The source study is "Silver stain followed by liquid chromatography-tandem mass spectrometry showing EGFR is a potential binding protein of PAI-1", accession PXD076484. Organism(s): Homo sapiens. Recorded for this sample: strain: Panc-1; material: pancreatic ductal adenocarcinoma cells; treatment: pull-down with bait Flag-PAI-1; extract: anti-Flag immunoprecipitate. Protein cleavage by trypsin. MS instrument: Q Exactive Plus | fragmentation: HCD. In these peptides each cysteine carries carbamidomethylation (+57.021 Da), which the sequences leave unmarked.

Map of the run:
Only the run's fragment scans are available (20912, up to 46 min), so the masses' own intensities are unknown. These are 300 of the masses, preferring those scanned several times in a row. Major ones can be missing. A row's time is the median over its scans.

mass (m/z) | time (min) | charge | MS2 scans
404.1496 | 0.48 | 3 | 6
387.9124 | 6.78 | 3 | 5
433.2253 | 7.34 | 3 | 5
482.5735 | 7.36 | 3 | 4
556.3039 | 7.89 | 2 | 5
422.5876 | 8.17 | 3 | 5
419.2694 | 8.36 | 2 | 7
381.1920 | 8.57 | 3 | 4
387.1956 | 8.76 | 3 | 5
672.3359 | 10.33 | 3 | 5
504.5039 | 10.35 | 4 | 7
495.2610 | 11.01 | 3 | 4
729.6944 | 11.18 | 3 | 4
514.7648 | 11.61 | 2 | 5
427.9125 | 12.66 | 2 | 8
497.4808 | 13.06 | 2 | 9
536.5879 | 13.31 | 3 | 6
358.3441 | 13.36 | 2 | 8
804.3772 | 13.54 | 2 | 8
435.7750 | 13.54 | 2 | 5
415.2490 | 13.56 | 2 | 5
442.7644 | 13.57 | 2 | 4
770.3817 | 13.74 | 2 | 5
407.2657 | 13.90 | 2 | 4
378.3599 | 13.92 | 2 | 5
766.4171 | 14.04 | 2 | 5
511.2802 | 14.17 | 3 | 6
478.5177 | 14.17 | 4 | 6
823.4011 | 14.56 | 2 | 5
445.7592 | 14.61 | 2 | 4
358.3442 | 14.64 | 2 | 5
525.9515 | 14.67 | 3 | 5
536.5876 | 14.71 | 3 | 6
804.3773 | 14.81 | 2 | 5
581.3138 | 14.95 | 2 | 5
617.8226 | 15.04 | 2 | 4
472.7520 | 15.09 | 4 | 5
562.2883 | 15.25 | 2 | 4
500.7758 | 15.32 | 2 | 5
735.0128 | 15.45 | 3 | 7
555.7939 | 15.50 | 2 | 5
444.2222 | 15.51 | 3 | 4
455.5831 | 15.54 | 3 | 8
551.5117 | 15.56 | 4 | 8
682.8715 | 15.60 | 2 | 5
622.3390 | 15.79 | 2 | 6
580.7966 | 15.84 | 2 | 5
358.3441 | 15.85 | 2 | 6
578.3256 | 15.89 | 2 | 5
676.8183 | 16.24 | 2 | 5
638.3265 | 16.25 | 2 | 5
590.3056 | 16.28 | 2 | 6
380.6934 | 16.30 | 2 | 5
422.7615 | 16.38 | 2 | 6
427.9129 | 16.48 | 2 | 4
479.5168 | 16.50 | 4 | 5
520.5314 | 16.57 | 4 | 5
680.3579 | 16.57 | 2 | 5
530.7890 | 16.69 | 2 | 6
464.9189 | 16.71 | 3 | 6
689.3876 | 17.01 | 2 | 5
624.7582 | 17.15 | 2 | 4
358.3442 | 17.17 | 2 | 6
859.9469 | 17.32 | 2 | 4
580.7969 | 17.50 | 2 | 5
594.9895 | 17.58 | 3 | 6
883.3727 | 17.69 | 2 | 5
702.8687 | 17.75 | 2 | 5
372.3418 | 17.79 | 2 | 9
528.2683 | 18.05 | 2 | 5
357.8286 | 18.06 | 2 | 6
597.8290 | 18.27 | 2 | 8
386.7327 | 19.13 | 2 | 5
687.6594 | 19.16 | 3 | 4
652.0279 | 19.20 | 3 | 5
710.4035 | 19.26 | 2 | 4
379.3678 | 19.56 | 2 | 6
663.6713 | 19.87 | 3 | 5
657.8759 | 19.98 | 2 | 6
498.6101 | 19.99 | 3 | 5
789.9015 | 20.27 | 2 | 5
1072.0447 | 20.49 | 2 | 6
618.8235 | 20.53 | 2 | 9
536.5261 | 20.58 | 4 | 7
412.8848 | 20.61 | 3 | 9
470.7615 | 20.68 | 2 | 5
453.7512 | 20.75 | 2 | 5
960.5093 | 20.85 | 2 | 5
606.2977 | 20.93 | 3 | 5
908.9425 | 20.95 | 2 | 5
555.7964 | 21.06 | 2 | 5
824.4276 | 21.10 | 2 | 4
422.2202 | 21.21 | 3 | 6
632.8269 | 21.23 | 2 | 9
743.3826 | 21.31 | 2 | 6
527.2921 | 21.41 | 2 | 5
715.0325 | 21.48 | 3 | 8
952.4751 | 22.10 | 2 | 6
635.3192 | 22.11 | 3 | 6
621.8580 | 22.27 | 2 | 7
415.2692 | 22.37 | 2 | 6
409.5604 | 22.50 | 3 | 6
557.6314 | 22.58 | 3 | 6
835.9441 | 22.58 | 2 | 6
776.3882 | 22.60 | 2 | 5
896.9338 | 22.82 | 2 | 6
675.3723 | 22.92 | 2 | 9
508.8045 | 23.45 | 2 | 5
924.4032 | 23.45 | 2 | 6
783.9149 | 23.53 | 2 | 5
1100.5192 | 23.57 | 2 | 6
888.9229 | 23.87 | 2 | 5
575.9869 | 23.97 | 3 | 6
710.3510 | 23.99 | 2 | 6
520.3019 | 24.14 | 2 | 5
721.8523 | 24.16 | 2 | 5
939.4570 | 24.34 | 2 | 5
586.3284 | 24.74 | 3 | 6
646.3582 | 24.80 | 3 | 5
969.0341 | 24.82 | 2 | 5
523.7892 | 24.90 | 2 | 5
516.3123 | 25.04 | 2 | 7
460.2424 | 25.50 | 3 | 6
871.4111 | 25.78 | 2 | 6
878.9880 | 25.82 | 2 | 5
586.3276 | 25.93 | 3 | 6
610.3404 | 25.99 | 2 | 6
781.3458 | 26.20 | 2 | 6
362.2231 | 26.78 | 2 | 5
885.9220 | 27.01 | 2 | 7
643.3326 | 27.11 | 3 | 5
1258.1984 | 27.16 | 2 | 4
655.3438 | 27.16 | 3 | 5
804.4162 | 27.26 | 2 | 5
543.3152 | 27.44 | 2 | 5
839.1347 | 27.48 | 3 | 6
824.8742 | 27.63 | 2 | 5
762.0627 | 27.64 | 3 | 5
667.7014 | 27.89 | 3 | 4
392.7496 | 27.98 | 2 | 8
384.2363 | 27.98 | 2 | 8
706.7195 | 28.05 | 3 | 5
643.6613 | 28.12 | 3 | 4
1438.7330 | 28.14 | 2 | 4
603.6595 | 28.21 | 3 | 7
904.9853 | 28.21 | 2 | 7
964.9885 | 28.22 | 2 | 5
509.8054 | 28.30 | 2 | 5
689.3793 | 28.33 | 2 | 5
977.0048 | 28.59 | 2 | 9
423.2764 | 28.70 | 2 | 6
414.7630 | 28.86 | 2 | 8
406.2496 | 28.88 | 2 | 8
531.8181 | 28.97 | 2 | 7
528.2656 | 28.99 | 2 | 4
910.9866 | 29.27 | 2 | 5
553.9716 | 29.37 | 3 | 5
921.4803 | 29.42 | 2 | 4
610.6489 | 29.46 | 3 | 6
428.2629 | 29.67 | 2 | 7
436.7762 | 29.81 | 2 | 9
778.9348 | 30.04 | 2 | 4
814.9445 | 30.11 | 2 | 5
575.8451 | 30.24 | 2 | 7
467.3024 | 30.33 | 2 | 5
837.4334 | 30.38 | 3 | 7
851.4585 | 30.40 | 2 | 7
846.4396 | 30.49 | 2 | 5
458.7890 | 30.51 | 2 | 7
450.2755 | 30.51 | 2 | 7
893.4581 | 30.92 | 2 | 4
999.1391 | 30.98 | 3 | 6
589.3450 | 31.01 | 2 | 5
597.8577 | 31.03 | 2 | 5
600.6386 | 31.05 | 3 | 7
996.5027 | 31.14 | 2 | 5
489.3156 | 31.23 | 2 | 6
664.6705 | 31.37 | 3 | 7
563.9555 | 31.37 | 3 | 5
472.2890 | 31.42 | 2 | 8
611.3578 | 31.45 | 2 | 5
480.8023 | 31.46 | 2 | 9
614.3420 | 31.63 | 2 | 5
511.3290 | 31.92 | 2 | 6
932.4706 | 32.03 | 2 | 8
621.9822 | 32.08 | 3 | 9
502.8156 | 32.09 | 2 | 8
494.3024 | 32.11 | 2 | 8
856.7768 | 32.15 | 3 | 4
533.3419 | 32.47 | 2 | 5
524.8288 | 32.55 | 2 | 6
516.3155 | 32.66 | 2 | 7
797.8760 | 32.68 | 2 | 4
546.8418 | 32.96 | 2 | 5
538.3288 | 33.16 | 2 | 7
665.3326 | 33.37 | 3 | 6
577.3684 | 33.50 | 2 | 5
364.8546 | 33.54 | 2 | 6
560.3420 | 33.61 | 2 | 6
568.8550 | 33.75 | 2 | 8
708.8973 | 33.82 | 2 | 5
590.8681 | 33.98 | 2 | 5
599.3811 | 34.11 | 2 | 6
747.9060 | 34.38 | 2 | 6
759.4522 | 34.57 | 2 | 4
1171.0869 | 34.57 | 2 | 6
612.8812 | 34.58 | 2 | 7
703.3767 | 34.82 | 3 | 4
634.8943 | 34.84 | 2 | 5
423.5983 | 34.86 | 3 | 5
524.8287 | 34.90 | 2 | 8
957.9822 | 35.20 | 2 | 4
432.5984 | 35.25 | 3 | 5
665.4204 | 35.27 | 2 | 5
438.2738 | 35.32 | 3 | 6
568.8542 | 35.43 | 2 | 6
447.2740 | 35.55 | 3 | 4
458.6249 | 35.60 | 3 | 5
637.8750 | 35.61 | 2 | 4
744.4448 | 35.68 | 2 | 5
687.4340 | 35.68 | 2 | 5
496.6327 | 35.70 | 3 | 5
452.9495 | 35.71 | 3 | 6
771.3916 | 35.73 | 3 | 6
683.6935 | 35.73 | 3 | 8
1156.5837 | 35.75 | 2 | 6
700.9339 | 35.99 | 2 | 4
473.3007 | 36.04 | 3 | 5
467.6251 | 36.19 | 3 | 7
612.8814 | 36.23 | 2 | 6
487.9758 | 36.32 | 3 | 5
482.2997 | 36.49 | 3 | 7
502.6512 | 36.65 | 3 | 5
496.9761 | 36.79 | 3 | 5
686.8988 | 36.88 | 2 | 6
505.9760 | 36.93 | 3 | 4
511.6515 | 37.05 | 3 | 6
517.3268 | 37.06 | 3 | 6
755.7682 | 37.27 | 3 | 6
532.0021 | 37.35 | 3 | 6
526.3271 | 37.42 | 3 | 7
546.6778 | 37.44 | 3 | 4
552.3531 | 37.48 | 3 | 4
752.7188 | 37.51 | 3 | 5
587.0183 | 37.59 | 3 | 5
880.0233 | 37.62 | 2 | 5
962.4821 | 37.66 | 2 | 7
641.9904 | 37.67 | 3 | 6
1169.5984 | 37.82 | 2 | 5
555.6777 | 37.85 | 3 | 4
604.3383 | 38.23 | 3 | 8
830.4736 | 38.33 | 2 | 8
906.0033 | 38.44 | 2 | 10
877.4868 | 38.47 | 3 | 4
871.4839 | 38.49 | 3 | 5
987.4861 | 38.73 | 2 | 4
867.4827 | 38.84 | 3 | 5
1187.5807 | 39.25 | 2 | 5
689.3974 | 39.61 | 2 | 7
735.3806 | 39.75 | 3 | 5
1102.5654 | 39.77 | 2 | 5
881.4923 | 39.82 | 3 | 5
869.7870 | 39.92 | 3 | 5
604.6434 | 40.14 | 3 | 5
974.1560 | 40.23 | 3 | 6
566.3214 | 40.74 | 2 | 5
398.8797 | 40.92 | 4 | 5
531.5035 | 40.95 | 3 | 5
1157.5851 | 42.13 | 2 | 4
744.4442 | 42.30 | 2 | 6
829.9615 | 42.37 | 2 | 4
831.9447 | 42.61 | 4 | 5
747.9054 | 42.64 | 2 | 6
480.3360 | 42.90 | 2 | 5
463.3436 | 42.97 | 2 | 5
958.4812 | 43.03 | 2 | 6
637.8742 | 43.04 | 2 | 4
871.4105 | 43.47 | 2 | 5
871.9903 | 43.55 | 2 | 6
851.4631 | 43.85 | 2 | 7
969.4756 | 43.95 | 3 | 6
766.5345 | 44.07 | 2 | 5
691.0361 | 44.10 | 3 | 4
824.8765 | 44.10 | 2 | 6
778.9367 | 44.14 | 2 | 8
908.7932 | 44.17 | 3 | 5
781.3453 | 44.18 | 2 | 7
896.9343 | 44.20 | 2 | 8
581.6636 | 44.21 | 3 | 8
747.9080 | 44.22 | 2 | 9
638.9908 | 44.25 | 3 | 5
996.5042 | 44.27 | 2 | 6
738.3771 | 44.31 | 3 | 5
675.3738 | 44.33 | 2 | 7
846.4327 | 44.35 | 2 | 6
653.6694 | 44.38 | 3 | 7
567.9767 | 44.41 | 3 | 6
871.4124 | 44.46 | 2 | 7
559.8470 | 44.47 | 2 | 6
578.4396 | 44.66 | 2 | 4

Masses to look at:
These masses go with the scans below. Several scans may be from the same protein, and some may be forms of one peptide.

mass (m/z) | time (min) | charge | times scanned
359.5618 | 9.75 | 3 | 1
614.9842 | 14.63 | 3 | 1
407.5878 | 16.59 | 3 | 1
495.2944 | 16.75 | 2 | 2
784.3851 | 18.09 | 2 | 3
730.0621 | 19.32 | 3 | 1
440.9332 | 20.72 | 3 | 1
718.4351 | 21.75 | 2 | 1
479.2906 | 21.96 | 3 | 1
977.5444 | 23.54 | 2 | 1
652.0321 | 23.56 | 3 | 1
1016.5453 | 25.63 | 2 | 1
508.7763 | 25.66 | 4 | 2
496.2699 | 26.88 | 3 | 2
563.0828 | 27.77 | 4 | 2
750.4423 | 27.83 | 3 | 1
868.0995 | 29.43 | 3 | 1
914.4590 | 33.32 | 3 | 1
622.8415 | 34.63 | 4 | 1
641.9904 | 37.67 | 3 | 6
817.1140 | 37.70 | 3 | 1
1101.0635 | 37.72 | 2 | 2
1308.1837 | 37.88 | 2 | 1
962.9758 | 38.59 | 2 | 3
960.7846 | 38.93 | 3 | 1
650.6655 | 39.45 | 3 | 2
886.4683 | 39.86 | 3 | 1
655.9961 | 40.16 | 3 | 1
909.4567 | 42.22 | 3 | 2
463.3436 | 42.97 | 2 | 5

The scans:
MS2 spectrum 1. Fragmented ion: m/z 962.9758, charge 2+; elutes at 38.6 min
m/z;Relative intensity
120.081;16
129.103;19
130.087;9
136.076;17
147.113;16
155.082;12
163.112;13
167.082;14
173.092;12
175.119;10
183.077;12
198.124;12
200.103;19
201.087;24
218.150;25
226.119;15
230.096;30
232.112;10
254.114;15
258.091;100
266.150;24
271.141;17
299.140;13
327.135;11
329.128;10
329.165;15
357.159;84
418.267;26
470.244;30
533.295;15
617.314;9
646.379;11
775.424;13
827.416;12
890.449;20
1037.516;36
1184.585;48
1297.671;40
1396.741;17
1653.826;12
Identified fragments:
- imm. F, 120.081
- y1-H2O, 129.103
- y1-NH3, 130.087
- y1, 147.113
- b2-NH3, 183.077
- b2, 200.103
- y2, 218.150
- int. PC-CO, 230.096
- b3-NH3, 254.114
- int. PC, 258.091
- b3, 271.141
- int. APC, 329.128
- int. PCV, 357.159
- y4, 418.267
- int. PCVL, 470.244
- y5, 533.295
- int. PCVLF, 617.314
- y6, 646.379
- y7, 775.424
- y14²⁺, 827.416
- y8, 890.449
- y9, 1037.516
- y10, 1184.585
- y11, 1297.671
- y12, 1396.741
- y14, 1653.826
Plausible peptides:
1. QAAPCVLFFDELDSIAK with an M+1 precursor 45%
2. Q(+0.98)AAPCVLFFDELDSIAK 45%
From: Transitional endoplasmic reticulum ATPase (VCP, P55072)

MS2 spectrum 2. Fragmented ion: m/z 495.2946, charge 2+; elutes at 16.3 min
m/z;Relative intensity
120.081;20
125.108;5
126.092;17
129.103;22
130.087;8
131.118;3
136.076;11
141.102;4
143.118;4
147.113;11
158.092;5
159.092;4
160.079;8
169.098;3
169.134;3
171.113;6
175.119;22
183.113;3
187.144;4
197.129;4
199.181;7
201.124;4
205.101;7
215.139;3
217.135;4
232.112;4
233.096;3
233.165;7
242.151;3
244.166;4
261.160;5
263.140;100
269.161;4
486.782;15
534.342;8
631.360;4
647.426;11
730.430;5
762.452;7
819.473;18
Identified fragments:
- imm. F, 120.081
- a1, 143.118
- y1-NH3, 158.092
- b1, 171.113
- y1, 175.119
- precursor-NH3²⁺, 486.782
- y4, 534.342
- y5, 647.426
- y6, 762.452
- y7, 819.473
Plausible peptides:
1. (+42.01)-KGDIFLVR 90%
From: Transitional endoplasmic reticulum ATPase (VCP, P55072)

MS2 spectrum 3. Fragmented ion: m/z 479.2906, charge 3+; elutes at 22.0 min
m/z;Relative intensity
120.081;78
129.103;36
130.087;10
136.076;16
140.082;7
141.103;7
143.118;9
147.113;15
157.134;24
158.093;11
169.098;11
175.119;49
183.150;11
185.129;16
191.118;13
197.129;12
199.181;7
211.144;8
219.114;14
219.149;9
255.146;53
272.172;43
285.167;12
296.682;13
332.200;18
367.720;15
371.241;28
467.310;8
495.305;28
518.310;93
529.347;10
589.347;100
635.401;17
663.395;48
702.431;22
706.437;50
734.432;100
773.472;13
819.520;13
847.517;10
Identified fragments:
- imm. F, 120.081
- int. PA-CO, 141.103
- int. AL-CO, 157.134
- y1-NH3, 158.093
- int. PA, 169.098
- y1, 175.119
- int. PL-CO, 183.150
- int. AL, 185.129
- int. AF-CO, 191.118
- int. VP, 197.129
- int. PL, 211.144
- int. AF, 219.114
- y2-NH3, 255.146
- y2, 272.172
- b3, 285.167
- b6²⁺, 296.682
- b7²⁺, 332.200
- b8²⁺, 367.720
- y3, 371.241
- a5, 467.310
- b5, 495.305
- y4, 518.310
- y5, 589.347
- a7, 635.401
- b7, 663.395
- y6, 702.431
- a8, 706.437
- b8, 734.432
- y7, 773.472
- a9, 819.520
- b9, 847.517
Plausible peptides:
1. AGRPLPAALAFVPR 99%
From: E3 ubiquitin-protein ligase HECTD3 (HECTD3, Q5T447)

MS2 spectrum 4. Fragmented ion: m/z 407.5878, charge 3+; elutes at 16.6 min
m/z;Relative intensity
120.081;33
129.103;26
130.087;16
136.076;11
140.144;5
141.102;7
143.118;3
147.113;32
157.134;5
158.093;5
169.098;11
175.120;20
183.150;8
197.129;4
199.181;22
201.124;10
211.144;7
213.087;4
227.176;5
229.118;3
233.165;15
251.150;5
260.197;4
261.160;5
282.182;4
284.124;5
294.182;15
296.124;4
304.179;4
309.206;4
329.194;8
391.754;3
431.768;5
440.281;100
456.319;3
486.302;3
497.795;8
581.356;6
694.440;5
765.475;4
Identified fragments:
- int. PA-CO, 141.102
- y1-NH3, 158.093
- int. PA, 169.098
- y1, 175.120
- a2, 199.181
- int. ID-CO, 201.124
- int. DP, 213.087
- b2, 227.176
- int. ID, 229.118
- int. PAI, 282.182
- int. DPA, 284.124
- y3, 329.194
- y7²⁺, 391.754
- y8-NH3²⁺, 431.768
- y8²⁺, 440.281
- b9-H2O²⁺, 486.302
- y9²⁺, 497.795
- y5-NH3, 581.356
- y6-NH3, 694.440
- y7-NH3, 765.475
Plausible peptides:
1. IIDPAILRPGR 95%
From: Transitional endoplasmic reticulum ATPase (VCP, P55072) (or a close relative)

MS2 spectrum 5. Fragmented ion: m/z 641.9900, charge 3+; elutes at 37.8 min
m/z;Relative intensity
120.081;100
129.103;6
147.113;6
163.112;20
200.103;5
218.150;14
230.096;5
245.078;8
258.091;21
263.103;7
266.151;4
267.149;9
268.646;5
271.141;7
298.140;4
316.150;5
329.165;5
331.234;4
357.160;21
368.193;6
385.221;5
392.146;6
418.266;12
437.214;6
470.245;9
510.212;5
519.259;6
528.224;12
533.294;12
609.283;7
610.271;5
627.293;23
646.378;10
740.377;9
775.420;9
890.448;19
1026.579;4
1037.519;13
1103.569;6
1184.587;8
Identified fragments:
- imm. F, 120.081
- y1-H2O, 129.103
- y1, 147.113
- b2, 200.103
- y2, 218.150
- int. PC-CO, 230.096
- int. DE, 245.078
- int. PC, 258.091
- int. FD, 263.103
- y5²⁺, 267.149
- b3, 271.141
- int. LDS-H2O, 298.140
- int. LDS, 316.150
- y3, 331.234
- int. PCV, 357.160
- b4, 368.193
- int. FDE, 392.146
- y4, 418.266
- y8-NH3²⁺, 437.214
- int. PCVL, 470.245
- b5-H2O, 510.212
- y9²⁺, 519.259
- b5, 528.224
- y5, 533.294
- b6-H2O, 609.283
- b6-NH3, 610.271
- b6, 627.293
- y6, 646.378
- b7, 740.377
- y7, 775.420
- y8, 890.448
- y9, 1037.519
- y10, 1184.587
Plausible peptides:
1. QAAPCVLFFDELDSIAK 99%
From: Transitional endoplasmic reticulum ATPase (VCP, P55072)

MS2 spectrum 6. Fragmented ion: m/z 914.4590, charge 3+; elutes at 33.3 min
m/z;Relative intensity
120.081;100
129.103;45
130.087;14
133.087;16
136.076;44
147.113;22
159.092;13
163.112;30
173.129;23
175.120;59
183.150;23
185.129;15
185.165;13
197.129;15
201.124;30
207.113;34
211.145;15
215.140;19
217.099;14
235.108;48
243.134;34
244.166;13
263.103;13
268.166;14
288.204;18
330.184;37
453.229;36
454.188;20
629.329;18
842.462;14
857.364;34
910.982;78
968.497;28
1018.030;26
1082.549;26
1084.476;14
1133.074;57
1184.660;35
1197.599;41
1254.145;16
Identified fragments:
- imm. F, 120.081
- int. SL-CO, 173.129
- y1, 175.120
- int. PL-CO, 183.150
- int. SL, 201.124
- a2, 207.113
- int. PL, 211.145
- int. LE-CO, 215.140
- b2-H2O, 217.099
- b2, 235.108
- int. LE, 243.134
- b3-H2O, 330.184
- y3, 453.229
- y7, 857.364
- y15²⁺, 910.982
- y16²⁺, 968.497
- y17²⁺, 1018.030
- y18²⁺, 1082.549
- y19²⁺, 1133.074
- y20²⁺, 1197.599
- y21²⁺, 1254.145
Plausible peptides:
1. FSLETEVDLRKPLENLGMTDMFR 99%
From: Plasminogen activator inhibitor 1 (SERPINE1, P05121)

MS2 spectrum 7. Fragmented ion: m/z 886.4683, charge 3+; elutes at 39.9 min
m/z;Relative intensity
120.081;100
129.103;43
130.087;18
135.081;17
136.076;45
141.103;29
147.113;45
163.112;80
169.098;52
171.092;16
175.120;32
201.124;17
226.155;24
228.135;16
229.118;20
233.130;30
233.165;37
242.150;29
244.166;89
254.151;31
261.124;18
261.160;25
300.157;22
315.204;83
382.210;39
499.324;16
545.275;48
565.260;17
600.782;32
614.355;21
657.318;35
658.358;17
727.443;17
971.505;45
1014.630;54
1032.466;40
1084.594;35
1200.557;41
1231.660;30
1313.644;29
Identified fragments:
- imm. F, 120.081
- y1-H2O, 129.103
- y1-NH3, 130.087
- int. AP-CO, 141.103
- y1, 147.113
- int. AP, 169.098
- int. ID-CO, 201.124
- y2-H2O, 226.155
- int. ID, 229.118
- a2, 233.130
- int. IF-CO, 233.165
- y2, 244.166
- b2, 261.124
- int. IF, 261.160
- int. LDA, 300.157
- y3, 315.204
- y5, 499.324
- b10²⁺, 565.260
- b11²⁺, 600.782
- y6, 614.355
- b12²⁺, 657.318
- y7, 727.443
- y9, 971.505
- b9, 1032.466
- y10, 1084.594
- b11, 1200.557
- y11, 1231.660
- b12, 1313.644
Plausible peptides:
1. (+42.01)-AFEEAEKNAPAIIFIDELDAIAPK 75%
2. other 25%
From: Transitional endoplasmic reticulum ATPase (VCP, P55072), if the peptide is right

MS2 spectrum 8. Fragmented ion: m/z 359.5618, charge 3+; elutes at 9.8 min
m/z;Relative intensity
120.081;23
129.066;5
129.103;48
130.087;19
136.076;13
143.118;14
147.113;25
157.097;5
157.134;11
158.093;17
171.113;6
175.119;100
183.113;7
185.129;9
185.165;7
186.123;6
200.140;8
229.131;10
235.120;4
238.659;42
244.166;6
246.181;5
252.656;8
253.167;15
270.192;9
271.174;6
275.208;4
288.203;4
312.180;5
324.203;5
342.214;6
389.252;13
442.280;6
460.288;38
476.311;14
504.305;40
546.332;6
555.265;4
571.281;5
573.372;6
Identified fragments:
- int. IA-CO, 157.134
- y1-NH3, 158.093
- y1, 175.119
- int. IA, 185.129
- y3-H2O²⁺, 186.123
- int. PH, 235.120
- b4²⁺, 252.656
- b2-NH3, 253.167
- b2, 270.192
- y2-NH3, 271.174
- y2, 288.203
- y3, 389.252
- y4-H2O, 442.280
- y4, 460.288
- a4, 476.311
- b4, 504.305
- y5, 573.372
Plausible peptides:
1. IRPHIATLR 99%
From: Pumilio homolog 1 (PUM1, Q14671)

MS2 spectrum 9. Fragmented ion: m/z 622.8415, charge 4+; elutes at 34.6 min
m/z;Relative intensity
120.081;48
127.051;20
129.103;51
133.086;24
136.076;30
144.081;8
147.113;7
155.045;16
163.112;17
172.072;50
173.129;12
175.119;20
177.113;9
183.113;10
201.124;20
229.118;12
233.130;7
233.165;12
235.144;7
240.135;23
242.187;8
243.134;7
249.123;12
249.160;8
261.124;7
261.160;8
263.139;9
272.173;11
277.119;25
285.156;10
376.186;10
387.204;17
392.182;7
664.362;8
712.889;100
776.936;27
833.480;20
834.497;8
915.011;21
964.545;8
Identified fragments:
- imm. F, 120.081
- imm. Y, 136.076
- b2-NH3, 155.045
- b2, 172.072
- y1, 175.119
- int. EV-CO, 201.124
- int. EV, 229.118
- int. PY-CO, 233.130
- int. LF-CO, 233.165
- int. VY-CO, 235.144
- int. LK, 242.187
- int. LE, 243.134
- int. FE-CO, 249.123
- int. PY, 261.124
- int. LF, 261.160
- int. VY, 263.139
- int. FE, 277.119
- b3, 285.156
- int. FEV, 376.186
- int. EVY, 392.182
- y10²⁺, 664.362
- y11²⁺, 712.889
- y12²⁺, 776.936
- y13²⁺, 833.480
- y14²⁺, 915.011
- y15²⁺, 964.545
Plausible peptides:
1. GNLFEVYLKPYFLEAYRPIR 90%
From: Transitional endoplasmic reticulum ATPase (VCP, P55072)

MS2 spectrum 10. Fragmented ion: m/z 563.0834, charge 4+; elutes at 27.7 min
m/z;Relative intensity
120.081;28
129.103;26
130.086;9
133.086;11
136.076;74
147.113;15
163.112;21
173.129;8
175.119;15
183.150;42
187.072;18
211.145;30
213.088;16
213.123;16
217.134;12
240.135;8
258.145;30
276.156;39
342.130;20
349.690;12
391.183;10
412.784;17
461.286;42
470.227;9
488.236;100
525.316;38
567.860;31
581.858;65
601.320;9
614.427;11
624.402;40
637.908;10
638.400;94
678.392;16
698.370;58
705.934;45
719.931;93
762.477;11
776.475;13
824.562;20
Identified fragments:
- y1-H2O, 129.103
- y1-NH3, 130.086
- imm. Y, 136.076
- y1, 147.113
- int. IP-CO, 183.150
- int. IP, 211.145
- int. PD, 213.088
- y2-H2O, 258.145
- y2, 276.156
- int. PDE, 342.130
- y6²⁺, 349.690
- y3, 391.183
- b8²⁺, 461.286
- y4-H2O, 470.227
- y4, 488.236
- b9²⁺, 525.316
- b10²⁺, 581.858
- y5, 601.320
- b11²⁺, 638.400
- y6, 698.370
- b12²⁺, 719.931
- b13²⁺, 776.475
Plausible peptides:
1. ILRPGRLDQLIYIPLPDEK 99%
From: Transitional endoplasmic reticulum ATPase (VCP, P55072)

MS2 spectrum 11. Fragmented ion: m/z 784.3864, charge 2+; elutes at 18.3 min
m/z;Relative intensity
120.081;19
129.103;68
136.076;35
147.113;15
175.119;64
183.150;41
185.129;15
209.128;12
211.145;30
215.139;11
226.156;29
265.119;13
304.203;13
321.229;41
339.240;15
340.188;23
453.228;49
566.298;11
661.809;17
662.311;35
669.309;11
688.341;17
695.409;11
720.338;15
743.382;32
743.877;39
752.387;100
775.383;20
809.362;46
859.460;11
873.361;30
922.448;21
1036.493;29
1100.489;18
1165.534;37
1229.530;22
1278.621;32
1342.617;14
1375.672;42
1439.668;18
Identified fragments:
- imm. F, 120.081
- y1, 175.119
- b2-NH3, 209.128
- b2, 226.156
- b3-H2O, 321.229
- b3, 339.240
- int. PLE, 340.188
- y3, 453.228
- y5, 669.309
- y12-CH4SO²⁺, 688.341
- b6, 695.409
- y12²⁺, 720.338
- precursor-CH4SO²⁺, 752.387
- precursor-H2O²⁺, 775.383
- y7-CH4SO, 809.362
- y7, 873.361
- y8-CH4SO, 922.448
- y9-CH4SO, 1036.493
- y9, 1100.489
- y10-CH4SO, 1165.534
- y10, 1229.530
- y11-CH4SO, 1278.621
- y11, 1342.617
- y12-CH4SO, 1375.672
- y12, 1439.668
Plausible peptides:
1. KPLENLGM(+15.99)TDMFR 99%
From: Plasminogen activator inhibitor 1 (SERPINE1, P05121)

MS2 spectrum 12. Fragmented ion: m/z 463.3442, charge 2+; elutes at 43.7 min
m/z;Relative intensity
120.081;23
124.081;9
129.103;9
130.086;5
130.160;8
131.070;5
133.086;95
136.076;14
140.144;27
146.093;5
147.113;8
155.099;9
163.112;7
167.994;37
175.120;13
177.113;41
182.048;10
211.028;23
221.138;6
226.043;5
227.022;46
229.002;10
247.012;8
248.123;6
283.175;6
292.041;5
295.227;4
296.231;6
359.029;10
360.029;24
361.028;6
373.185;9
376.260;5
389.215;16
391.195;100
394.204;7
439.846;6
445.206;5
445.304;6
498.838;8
Identified fragments: none made
Plausible peptides: unassigned

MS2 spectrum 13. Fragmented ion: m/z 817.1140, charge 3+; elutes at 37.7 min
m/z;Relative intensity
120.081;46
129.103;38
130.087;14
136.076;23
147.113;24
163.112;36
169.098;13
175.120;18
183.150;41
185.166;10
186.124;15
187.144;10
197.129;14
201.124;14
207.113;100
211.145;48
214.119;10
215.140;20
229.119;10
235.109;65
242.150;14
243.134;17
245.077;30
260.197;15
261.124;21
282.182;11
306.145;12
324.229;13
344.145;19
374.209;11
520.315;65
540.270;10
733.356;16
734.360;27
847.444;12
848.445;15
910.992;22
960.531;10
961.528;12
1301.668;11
Identified fragments:
- imm. F, 120.081
- y1-H2O, 129.103
- y1-NH3, 130.087
- imm. Y, 136.076
- y1, 147.113
- int. AP, 169.098
- int. PI-CO, 183.150
- int. EV-CO, 201.124
- a2, 207.113
- int. PI, 211.145
- int. EV, 229.119
- b2, 235.109
- y2, 260.197
- int. PY, 261.124
- int. API, 282.182
- b3, 306.145
- int. PIL, 324.229
- int. IPY, 374.209
- y4, 520.315
- y15²⁺, 910.992
Plausible peptides:
1. SFAPILPHLAEEVFQHIPYIK 90%
From: Isoleucine--tRNA ligase, mitochondrial (IARS2, Q9NSE4)

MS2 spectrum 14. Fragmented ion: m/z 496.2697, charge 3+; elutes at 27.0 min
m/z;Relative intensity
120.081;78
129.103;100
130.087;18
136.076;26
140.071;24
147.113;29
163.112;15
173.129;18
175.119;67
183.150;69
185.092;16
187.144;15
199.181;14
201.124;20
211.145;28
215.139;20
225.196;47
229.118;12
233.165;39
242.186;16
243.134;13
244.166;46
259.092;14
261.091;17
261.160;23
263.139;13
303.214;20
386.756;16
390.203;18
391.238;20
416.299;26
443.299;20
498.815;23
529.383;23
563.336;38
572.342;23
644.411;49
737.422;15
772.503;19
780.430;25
Identified fragments:
- y1, 175.119
- a2, 185.092
- y2, 303.214
- y6²⁺, 386.756
- y3, 416.299
- y7²⁺, 443.299
- y8-H2O²⁺, 498.815
- y4, 529.383
- y9-H2O²⁺, 563.336
- y9²⁺, 572.342
- y5, 644.411
- y6, 772.503
Plausible peptides:
1. (-17.03)-QTMEELKDLLKR 99%
From: Hepatocyte growth factor-regulated tyrosine kinase substrate (HGS, O14964)

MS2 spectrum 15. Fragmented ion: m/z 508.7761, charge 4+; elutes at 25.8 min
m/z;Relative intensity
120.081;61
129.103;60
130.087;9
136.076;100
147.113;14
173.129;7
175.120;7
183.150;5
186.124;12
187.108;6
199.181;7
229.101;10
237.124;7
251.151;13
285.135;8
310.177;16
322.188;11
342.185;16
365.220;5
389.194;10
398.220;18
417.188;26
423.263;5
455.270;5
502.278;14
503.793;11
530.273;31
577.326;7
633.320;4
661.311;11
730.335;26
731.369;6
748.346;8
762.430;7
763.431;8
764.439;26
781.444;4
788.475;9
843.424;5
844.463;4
Identified fragments:
- imm. F, 120.081
- y1-H2O, 129.103
- y1-NH3, 130.087
- imm. Y, 136.076
- y1, 147.113
- int. GK, 186.124
- int. PM, 229.101
- int. HL, 251.151
- y2, 310.177
- int. AHL, 322.188
- int. PMI, 342.185
- b4-H2O, 417.188
- y3, 423.263
- int. PMII, 455.270
- y9²⁺, 503.793
- b5-H2O, 530.273
- y10²⁺, 577.326
- b6-H2O, 661.311
- b7-H2O, 748.346
- y6, 764.439
Plausible peptides:
1. EPAHLMSLFGGKPMIIYK 90%
From: Gelsolin (GSN, P06396)

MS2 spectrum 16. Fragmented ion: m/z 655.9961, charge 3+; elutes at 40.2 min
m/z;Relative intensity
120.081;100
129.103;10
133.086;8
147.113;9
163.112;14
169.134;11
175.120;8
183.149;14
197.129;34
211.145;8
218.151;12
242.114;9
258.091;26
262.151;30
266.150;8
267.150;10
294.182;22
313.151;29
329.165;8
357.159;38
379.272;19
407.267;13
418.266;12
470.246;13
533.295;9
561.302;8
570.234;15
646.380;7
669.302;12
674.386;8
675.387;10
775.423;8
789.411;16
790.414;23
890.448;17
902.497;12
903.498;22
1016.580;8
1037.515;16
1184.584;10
Against scan 5, the neutral mass is about 42.02 Da heavier. The peaks in common include that scan's y4, y5, y5²⁺, y6, y7, y8, y9 and y10. Moved by the same mass: that scan's b2 to 242.114, b3 to 313.151, b5 to 570.234, b6 to 669.302.
Identified fragments:
- imm. F, 120.081
- y1-H2O, 129.103
- y1, 147.113
- y2, 218.151
- b2, 242.114
- int. PC, 258.091
- y5²⁺, 267.150
- b3, 313.151
- int. PCV, 357.159
- y4, 418.266
- int. PCVL, 470.246
- y5, 533.295
- b5, 570.234
- y6, 646.380
- b6, 669.302
- y7, 775.423
- y8, 890.448
- y9, 1037.515
- y10, 1184.584
Plausible peptides:
1. (+42.01)-QAAPCVLFFDELDSIAK 90%
From: Transitional endoplasmic reticulum ATPase (VCP, P55072)

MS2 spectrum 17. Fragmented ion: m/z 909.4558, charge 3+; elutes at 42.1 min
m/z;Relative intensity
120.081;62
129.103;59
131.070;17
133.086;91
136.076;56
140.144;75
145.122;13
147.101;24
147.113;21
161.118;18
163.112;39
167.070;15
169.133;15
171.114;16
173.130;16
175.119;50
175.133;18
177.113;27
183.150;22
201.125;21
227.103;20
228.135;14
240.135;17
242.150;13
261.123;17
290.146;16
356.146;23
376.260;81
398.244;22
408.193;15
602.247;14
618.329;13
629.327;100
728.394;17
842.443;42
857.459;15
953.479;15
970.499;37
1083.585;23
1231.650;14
Identified fragments: none made
Plausible peptides: no reliable match

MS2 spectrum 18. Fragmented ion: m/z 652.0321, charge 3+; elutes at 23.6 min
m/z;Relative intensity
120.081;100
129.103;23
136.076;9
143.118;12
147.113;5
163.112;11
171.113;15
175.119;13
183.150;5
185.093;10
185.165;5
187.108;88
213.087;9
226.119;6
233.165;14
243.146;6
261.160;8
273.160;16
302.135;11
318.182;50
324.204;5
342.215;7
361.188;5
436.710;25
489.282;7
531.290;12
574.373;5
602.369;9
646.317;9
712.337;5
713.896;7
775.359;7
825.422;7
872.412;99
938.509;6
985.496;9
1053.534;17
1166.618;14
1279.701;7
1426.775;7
Identified fragments:
- imm. F, 120.081
- y2, 187.108
- b2-NH3, 226.119
- b2, 243.146
- y3, 302.135
- b3-H2O, 324.204
- b3, 342.215
- int. NVF, 361.188
- b4, 489.282
- a5, 574.373
- b5, 602.369
- b13²⁺, 713.896
- b13, 1426.775
Plausible peptides:
1. KNVFIIGATNRPDIIDPA 90%
From: Transitional endoplasmic reticulum ATPase (VCP, P55072)

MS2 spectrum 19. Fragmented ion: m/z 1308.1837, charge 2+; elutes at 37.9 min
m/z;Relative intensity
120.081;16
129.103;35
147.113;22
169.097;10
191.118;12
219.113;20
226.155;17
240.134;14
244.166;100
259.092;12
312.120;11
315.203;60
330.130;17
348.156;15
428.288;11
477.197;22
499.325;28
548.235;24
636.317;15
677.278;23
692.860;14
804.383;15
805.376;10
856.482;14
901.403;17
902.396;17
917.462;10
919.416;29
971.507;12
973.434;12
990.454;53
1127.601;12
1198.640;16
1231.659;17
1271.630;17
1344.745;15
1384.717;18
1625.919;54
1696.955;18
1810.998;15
Identified fragments:
- imm. F, 120.081
- y1-H2O, 129.103
- y1, 147.113
- int. AP, 169.097
- a2, 191.118
- b2, 219.113
- y2-H2O, 226.155
- int. APA, 240.134
- y2, 244.166
- int. EE, 259.092
- int. EEA-H2O, 312.120
- y3, 315.203
- int. EEA, 330.130
- b3, 348.156
- y4, 428.288
- b4, 477.197
- y5, 499.325
- b5, 548.235
- b12²⁺, 636.317
- b6, 677.278
- b13²⁺, 692.860
- b7, 805.376
- y8, 856.482
- b8-H2O, 901.403
- b8-NH3, 902.396
- b8, 919.416
- y9, 971.507
- b9-NH3, 973.434
- b9, 990.454
- y11, 1231.659
- b12, 1271.630
- y12, 1344.745
- b13, 1384.717
- y15, 1625.919
- y16, 1696.955
- y17, 1810.998
Plausible peptides:
1. AFEEAEKNAPAIIFIDELDAIAPK 99%
From: Transitional endoplasmic reticulum ATPase (VCP, P55072)

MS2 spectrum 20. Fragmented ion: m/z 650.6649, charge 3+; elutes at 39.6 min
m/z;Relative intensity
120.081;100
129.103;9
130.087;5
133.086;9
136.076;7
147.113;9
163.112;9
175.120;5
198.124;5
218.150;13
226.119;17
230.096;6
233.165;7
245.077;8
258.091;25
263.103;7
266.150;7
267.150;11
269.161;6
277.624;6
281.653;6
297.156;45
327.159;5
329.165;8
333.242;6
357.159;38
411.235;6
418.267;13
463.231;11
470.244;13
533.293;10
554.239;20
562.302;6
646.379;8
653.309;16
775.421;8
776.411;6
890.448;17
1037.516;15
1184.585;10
Against scan 5, this peptide measures about 26.02 Da heavier. Recurring here: scan 5's y4, y5, y5²⁺, y6, y7, y8, y9 and y10. Shifted by that mass: that scan's b5 to 554.239, b6 to 653.309.
Identified fragments:
- imm. F, 120.081
- y1-H2O, 129.103
- y1-NH3, 130.087
- y1, 147.113
- a2, 198.124
- y2, 218.150
- b2, 226.119
- int. PC-CO, 230.096
- int. DE, 245.077
- int. PC, 258.091
- int. FD, 263.103
- y5²⁺, 267.150
- a3, 269.161
- b3, 297.156
- int. PCV, 357.159
- y4, 418.267
- int. PCVL, 470.244
- y5, 533.293
- b5, 554.239
- y6, 646.379
- b6, 653.309
- y7, 775.421
- y8, 890.448
- y9, 1037.516
- y10, 1184.585
Plausible peptides:
1. (+26.02)-QAAPCVLFFDELDSIAK 90%
From: Transitional endoplasmic reticulum ATPase (VCP, P55072)

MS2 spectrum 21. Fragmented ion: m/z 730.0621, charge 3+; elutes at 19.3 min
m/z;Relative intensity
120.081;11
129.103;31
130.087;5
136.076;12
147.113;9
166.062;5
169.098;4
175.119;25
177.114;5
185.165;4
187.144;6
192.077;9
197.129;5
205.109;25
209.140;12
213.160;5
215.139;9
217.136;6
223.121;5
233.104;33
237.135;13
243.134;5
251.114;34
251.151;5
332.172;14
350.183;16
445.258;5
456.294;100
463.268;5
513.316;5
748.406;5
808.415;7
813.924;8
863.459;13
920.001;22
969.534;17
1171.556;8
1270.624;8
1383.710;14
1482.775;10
Identified fragments:
- int. PA, 169.098
- y1, 175.119
- int. VI-CO, 185.165
- int. HV-CO, 209.140
- int. VI, 213.160
- a2, 223.121
- b2-H2O, 233.104
- int. HV, 237.135
- b2, 251.114
- b3-H2O, 332.172
- b3, 350.183
- b4-H2O, 445.258
- y4, 456.294
- b4, 463.268
- y14²⁺, 748.406
- y15²⁺, 813.924
- y16²⁺, 863.459
- y17²⁺, 920.001
- y18²⁺, 969.534
Plausible peptides:
1. (+42.01)-AHVIVMAATNRPNSIDPALR 35%
2. other 65%
From: Transitional endoplasmic reticulum ATPase (VCP, P55072), if the peptide is right

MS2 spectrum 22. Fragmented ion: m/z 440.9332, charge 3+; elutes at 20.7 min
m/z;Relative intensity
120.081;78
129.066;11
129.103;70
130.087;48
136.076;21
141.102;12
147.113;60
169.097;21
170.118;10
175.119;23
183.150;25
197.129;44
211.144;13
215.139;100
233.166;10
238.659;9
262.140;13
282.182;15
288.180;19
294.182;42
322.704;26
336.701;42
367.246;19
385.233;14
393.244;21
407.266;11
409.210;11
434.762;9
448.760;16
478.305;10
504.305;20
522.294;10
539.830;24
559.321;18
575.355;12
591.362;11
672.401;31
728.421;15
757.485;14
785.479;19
Identified fragments:
- imm. F, 120.081
- y1-H2O, 129.103
- y1-NH3, 130.087
- int. PA-CO, 141.102
- y1, 147.113
- int. PA, 169.097
- int. LP-CO, 183.150
- int. LP, 211.144
- a2, 215.139
- int. PAL, 282.182
- y5²⁺, 288.180
- y2, 294.182
- int. PLR, 367.246
- y3, 407.266
- y7²⁺, 434.762
- b8-H2O²⁺, 448.760
- y4, 478.305
- int. PLRH, 504.305
- y9²⁺, 539.830
- y5, 575.355
- b5-H2O, 591.362
- b6-H2O, 728.421
Plausible peptides:
1. ELPLRHPALFK 99%
From: Transitional endoplasmic reticulum ATPase (VCP, P55072)

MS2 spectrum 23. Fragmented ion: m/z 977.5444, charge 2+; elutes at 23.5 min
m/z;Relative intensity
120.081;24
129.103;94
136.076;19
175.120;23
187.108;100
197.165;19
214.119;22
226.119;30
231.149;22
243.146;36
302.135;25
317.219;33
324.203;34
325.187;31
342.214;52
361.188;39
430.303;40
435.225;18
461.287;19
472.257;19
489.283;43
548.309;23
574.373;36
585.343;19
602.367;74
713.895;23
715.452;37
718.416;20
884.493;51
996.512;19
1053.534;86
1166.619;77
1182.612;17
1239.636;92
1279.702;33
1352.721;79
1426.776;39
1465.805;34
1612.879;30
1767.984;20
The same neutral mass as scan 18, in a different charge state and at about the same time. Shared peaks include scan 18's b2, b3, b4, b5, b13, b13²⁺, y2 and y3.
Identified fragments:
- imm. F, 120.081
- y2, 187.108
- int. NV, 214.119
- b2-NH3, 226.119
- b2, 243.146
- y3, 302.135
- b3-H2O, 324.203
- b3-NH3, 325.187
- b3, 342.214
- int. NVF, 361.188
- a4, 461.287
- b4-NH3, 472.257
- b4, 489.283
- a5, 574.373
- b5-NH3, 585.343
- b5, 602.367
- b13²⁺, 713.895
- b6, 715.452
- b16²⁺, 884.493
- y11, 1182.612
- y12, 1239.636
- y13, 1352.721
- b13, 1426.776
- y14, 1465.805
- y15, 1612.879
- b16, 1767.984
Plausible peptides:
1. KNVFIIGATNRPDIIDPA 99%
From: Transitional endoplasmic reticulum ATPase (VCP, P55072)

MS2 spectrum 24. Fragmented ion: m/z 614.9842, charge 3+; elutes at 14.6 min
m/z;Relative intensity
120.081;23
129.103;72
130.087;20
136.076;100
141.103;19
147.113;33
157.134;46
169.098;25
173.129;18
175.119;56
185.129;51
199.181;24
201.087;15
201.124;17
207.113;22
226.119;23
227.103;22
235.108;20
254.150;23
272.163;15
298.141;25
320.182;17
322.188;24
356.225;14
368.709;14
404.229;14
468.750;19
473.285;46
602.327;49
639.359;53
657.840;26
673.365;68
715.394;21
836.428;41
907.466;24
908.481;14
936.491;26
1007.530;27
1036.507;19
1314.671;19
Identified fragments:
- imm. Y, 136.076
- int. PA-CO, 141.103
- int. PA, 169.098
- y1, 175.119
- int. AE, 201.087
- int. AY-CO, 207.113
- int. PQ, 226.119
- int. AY, 235.108
- int. PAE, 298.141
- b6²⁺, 320.182
- b7²⁺, 368.709
- b8²⁺, 404.229
- b9²⁺, 468.750
- y4, 473.285
- y5, 602.327
- b6, 639.359
- y6, 673.365
- y7, 836.428
- y8, 907.466
- b9, 936.491
- b10, 1007.530
- y9, 1036.507
Plausible peptides:
1. LGSRPQPAEAYAEAVQR 90%
From: E3 ubiquitin-protein ligase HECTD3 (HECTD3, Q5T447)

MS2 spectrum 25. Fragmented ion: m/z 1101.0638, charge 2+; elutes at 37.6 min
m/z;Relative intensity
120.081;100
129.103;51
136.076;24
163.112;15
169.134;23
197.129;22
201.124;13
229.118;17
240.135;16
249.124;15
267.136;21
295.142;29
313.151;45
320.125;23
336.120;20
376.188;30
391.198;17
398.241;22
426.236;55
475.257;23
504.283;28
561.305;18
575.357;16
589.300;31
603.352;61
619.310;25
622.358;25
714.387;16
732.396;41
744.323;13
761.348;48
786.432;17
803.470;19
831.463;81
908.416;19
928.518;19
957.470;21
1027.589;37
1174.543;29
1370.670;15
Identified fragments:
- imm. F, 120.081
- imm. Y, 136.076
- int. VP-CO, 169.134
- int. VP, 197.129
- a2, 201.124
- b2, 229.118
- y2-H2O, 249.124
- y2, 267.136
- int. FF, 295.142
- int. PTN, 313.151
- int. GDF, 320.125
- int. YGD, 336.120
- int. FDL, 376.188
- int. KFD, 391.198
- int. PTNL, 426.236
- int. FDLV, 475.257
- b4, 504.283
- int. PTNLY, 589.300
- b5, 619.310
- int. PVPTNL, 622.358
- b6-H2O, 714.387
- b6, 732.396
- a7, 803.470
- b7, 831.463
- b8, 928.518
- b9, 1027.589
- y10, 1174.543
- y12, 1370.670
Plausible peptides:
1. VEKFDLVPVPTNLYGDFFT 90%
From: Gelsolin (GSN, P06396)

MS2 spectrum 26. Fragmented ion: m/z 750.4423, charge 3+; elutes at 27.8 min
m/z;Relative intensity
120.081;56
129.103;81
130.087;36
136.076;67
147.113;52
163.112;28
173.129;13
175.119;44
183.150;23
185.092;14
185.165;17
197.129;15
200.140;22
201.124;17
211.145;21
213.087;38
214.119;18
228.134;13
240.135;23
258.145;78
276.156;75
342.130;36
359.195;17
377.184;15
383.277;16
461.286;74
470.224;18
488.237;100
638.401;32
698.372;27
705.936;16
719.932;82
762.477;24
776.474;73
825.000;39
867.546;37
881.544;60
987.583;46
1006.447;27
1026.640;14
Same neutral mass as scan 10, in a different charge state and at about the same time. Shared peaks include scan 10's b8²⁺, b11²⁺, b12²⁺, b13²⁺, y1, y2, y4 and y6.
Identified fragments:
- y1-H2O, 129.103
- y1-NH3, 130.087
- imm. Y, 136.076
- y1, 147.113
- int. IP-CO, 183.150
- int. PD-CO, 185.092
- int. IP, 211.145
- int. PD, 213.087
- y2-H2O, 258.145
- y2, 276.156
- int. PDE, 342.130
- b3, 383.277
- b8²⁺, 461.286
- y4-H2O, 470.224
- y4, 488.237
- b11²⁺, 638.401
- y6, 698.372
- b12²⁺, 719.932
- b13²⁺, 776.474
- b14²⁺, 825.000
- b15²⁺, 881.544
- b17²⁺, 987.583
Plausible peptides:
1. ILRPGRLDQLIYIPLPDEK 99%
From: Transitional endoplasmic reticulum ATPase (VCP, P55072)

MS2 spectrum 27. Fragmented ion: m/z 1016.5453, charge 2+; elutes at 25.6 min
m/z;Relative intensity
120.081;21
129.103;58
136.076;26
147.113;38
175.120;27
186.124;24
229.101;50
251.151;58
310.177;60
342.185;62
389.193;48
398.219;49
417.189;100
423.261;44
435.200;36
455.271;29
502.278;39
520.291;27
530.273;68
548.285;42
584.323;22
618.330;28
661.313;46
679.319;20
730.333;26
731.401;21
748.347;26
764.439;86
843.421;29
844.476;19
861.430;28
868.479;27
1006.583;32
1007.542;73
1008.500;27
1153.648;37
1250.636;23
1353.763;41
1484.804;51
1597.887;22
The same neutral mass as scan 15, in a different charge state and at about the same time. The peaks in common include that scan's y1, y2, y3 and y6.
Identified fragments:
- imm. F, 120.081
- y1-H2O, 129.103
- imm. Y, 136.076
- y1, 147.113
- int. GK, 186.124
- int. PM, 229.101
- int. HL, 251.151
- y2, 310.177
- int. PMI, 342.185
- b4-H2O, 417.189
- y3, 423.261
- b4, 435.200
- int. PMII, 455.271
- a5, 520.291
- b5-H2O, 530.273
- b5, 548.285
- int. PMIIY, 618.330
- b6-H2O, 661.313
- b6, 679.319
- b7-H2O, 748.347
- y6, 764.439
- b8-H2O, 861.430
- y9, 1006.583
- precursor-H2O²⁺, 1007.542
- b9-H2O, 1008.500
- y10, 1153.648
- b12-H2O, 1250.636
- y12, 1353.763
- y13, 1484.804
- y14, 1597.887
Plausible peptides:
1. EPAHLMSLFGGKPMIIYK 99%
From: Gelsolin (GSN, P06396)

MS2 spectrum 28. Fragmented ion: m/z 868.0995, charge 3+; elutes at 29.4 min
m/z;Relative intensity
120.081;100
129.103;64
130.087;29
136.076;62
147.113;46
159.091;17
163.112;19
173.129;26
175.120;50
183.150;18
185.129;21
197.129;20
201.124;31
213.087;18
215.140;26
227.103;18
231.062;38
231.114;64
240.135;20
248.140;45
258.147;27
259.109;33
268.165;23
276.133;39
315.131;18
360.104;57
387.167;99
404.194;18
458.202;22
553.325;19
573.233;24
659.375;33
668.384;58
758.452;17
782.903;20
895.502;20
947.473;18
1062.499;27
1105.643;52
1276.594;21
Identified fragments:
- imm. F, 120.081
- y1-H2O, 129.103
- y1-NH3, 130.087
- y1, 147.113
- int. SL-CO, 173.129
- int. AL, 185.129
- int. SL, 201.124
- int. EP, 227.103
- a2, 248.140
- y2-H2O, 258.147
- b2-NH3, 259.109
- b2, 276.133
- int. QAD, 315.131
- b3-NH3, 387.167
- b3, 404.194
- b4-NH3, 458.202
- y10²⁺, 553.325
- b5-NH3, 573.233
- y6, 659.375
- y14²⁺, 782.903
- y8, 895.502
- y10, 1105.643
Plausible peptides:
1. QFQADFTSLSDQEPLHVAQALQ(+0.98)K 60%
2. QFQADFTSLSDQEPLHVAQ(+0.98)ALQK 25%
From: Plasminogen activator inhibitor 1 (SERPINE1, P05121)

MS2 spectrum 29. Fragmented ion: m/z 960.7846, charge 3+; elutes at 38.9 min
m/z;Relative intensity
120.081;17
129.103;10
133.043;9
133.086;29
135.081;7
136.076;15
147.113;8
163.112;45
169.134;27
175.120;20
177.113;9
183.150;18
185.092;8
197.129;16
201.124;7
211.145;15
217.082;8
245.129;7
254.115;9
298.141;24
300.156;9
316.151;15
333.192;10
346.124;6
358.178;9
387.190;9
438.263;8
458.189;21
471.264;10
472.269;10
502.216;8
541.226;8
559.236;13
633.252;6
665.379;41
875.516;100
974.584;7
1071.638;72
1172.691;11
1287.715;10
Identified fragments:
- imm. F, 120.081
- imm. C(cam), 133.043
- int. PV-CO, 169.134
- y1, 175.120
- int. PL-CO, 183.150
- int. PS, 185.092
- int. PV, 197.129
- int. SL, 201.124
- int. PL, 211.145
- int. SE, 217.082
- int. PF, 245.129
- b3-H2O, 298.141
- int. LAD, 300.156
- b3, 316.151
- y5²⁺, 333.192
- int. SEE, 346.124
- b4, 387.190
- y7²⁺, 438.263
- int. PSSAD, 458.189
- b5, 502.216
- int. PSSADT, 559.236
- b6, 633.252
- y5, 665.379
- y7, 875.516
- y8, 974.584
- y9, 1071.638
- y10, 1172.691
- y11, 1287.715
Plausible peptides:
1. DSLADMSEELCPSSADTPVPLPFFVR 90%
From: E3 ubiquitin-protein ligase HECTD3 (HECTD3, Q5T447)

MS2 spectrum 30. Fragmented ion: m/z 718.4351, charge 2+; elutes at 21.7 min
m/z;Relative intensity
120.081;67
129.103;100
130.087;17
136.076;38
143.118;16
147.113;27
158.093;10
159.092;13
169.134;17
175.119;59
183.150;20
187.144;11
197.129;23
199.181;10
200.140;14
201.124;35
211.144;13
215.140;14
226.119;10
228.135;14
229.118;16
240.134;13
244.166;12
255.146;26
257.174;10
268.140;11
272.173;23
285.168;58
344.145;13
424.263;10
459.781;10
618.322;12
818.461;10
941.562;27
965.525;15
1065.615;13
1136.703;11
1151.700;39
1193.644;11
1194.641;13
The same neutral mass as scan 3, at another charge and at about the same time. Shared peaks include scan 3's b3, y1 and y2.
Identified fragments:
- imm. F, 120.081
- y1-NH3, 158.093
- int. VP-CO, 169.134
- y1, 175.119
- int. PL-CO, 183.150
- int. VP, 197.129
- int. PL, 211.144
- int. PAA, 240.134
- y2-NH3, 255.146
- a3, 257.174
- b3-NH3, 268.140
- y2, 272.173
- b3, 285.168
- b9²⁺, 424.263
- b10²⁺, 459.781
- y9, 941.562
- b11, 1065.615
- y11, 1151.700
Plausible peptides:
1. AGRPLPAALAFVPR 99%
From: E3 ubiquitin-protein ligase HECTD3 (HECTD3, Q5T447)

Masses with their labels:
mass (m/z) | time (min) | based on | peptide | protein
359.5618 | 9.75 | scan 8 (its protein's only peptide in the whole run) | IRPHIATLR | PUM1 (rests on one peptide)
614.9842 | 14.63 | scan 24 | LGSRPQPAEAYAEAVQR | HECTD3
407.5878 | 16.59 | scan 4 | IIDPAILRPGR | VCP (or a close relative)
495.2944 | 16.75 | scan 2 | (+42.01)-KGDIFLVR | VCP
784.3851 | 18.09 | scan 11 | KPLENLGM(+15.99)TDMFR | SERPINE1
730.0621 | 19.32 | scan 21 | (+42.01)-AHVIVMAATNRPNSIDPALR (only a guess) | VCP, if the peptide is right
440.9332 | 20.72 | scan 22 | ELPLRHPALFK | VCP
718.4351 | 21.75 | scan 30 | AGRPLPAALAFVPR | HECTD3
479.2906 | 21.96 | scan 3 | AGRPLPAALAFVPR | HECTD3
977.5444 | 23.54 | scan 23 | KNVFIIGATNRPDIIDPA | VCP
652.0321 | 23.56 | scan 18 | KNVFIIGATNRPDIIDPA | VCP
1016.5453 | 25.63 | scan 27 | EPAHLMSLFGGKPMIIYK | GSN
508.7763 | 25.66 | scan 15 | EPAHLMSLFGGKPMIIYK | GSN
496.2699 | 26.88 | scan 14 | (-17.03)-QTMEELKDLLKR | HGS
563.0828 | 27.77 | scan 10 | ILRPGRLDQLIYIPLPDEK | VCP
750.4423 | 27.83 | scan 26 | ILRPGRLDQLIYIPLPDEK | VCP
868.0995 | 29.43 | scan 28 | QFQADFTSLSDQEPLHVAQALQ(+0.98)K (site uncertain) | SERPINE1
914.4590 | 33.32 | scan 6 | FSLETEVDLRKPLENLGMTDMFR | SERPINE1
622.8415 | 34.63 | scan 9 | GNLFEVYLKPYFLEAYRPIR | VCP
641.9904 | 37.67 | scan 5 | QAAPCVLFFDELDSIAK | VCP
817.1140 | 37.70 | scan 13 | SFAPILPHLAEEVFQHIPYIK | IARS2
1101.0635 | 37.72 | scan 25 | VEKFDLVPVPTNLYGDFFT | GSN
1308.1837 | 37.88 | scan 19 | AFEEAEKNAPAIIFIDELDAIAPK | VCP
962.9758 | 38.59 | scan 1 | QAAPCVLFFDELDSIAK with an M+1 precursor (uncertain) | VCP
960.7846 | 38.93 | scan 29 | DSLADMSEELCPSSADTPVPLPFFVR | HECTD3
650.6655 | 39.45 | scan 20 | (+26.02)-QAAPCVLFFDELDSIAK | VCP
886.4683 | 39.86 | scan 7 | (+42.01)-AFEEAEKNAPAIIFIDELDAIAPK (uncertain) | VCP, if the peptide is right
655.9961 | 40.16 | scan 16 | (+42.01)-QAAPCVLFFDELDSIAK | VCP
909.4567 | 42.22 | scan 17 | not assigned | -
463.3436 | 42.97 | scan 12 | not assigned | -

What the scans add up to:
- Scans 1, 2, 4, 5, 9, 10, 16, 18, 19, 20, 22, 23 and 26: 8 peptides of Transitional endoplasmic reticulum ATPase (VCP, P55072). These scans cover residues 128-155, 221-231, 289-312, 568-584 and 615-651 of its 806 residues. 1 of the peptides could also come from a close relative. Scans 7 and 21 may belong here too.
- Scans 3, 24, 29 and 30: 3 peptides of E3 ubiquitin-protein ligase HECTD3 (HECTD3, Q5T447). These scans cover residues 32-45, 190-206 and 546-571 of its 861 residues.
- Scans 6, 11 and 28: 3 peptides of Plasminogen activator inhibitor 1 (SERPINE1, P05121). These scans cover residues 301-346 of its 402 residues.
- Scans 15, 25 and 27: 2 peptides of Gelsolin (GSN, P06396). These scans cover residues 73-91 and 531-548 of its 782 residues.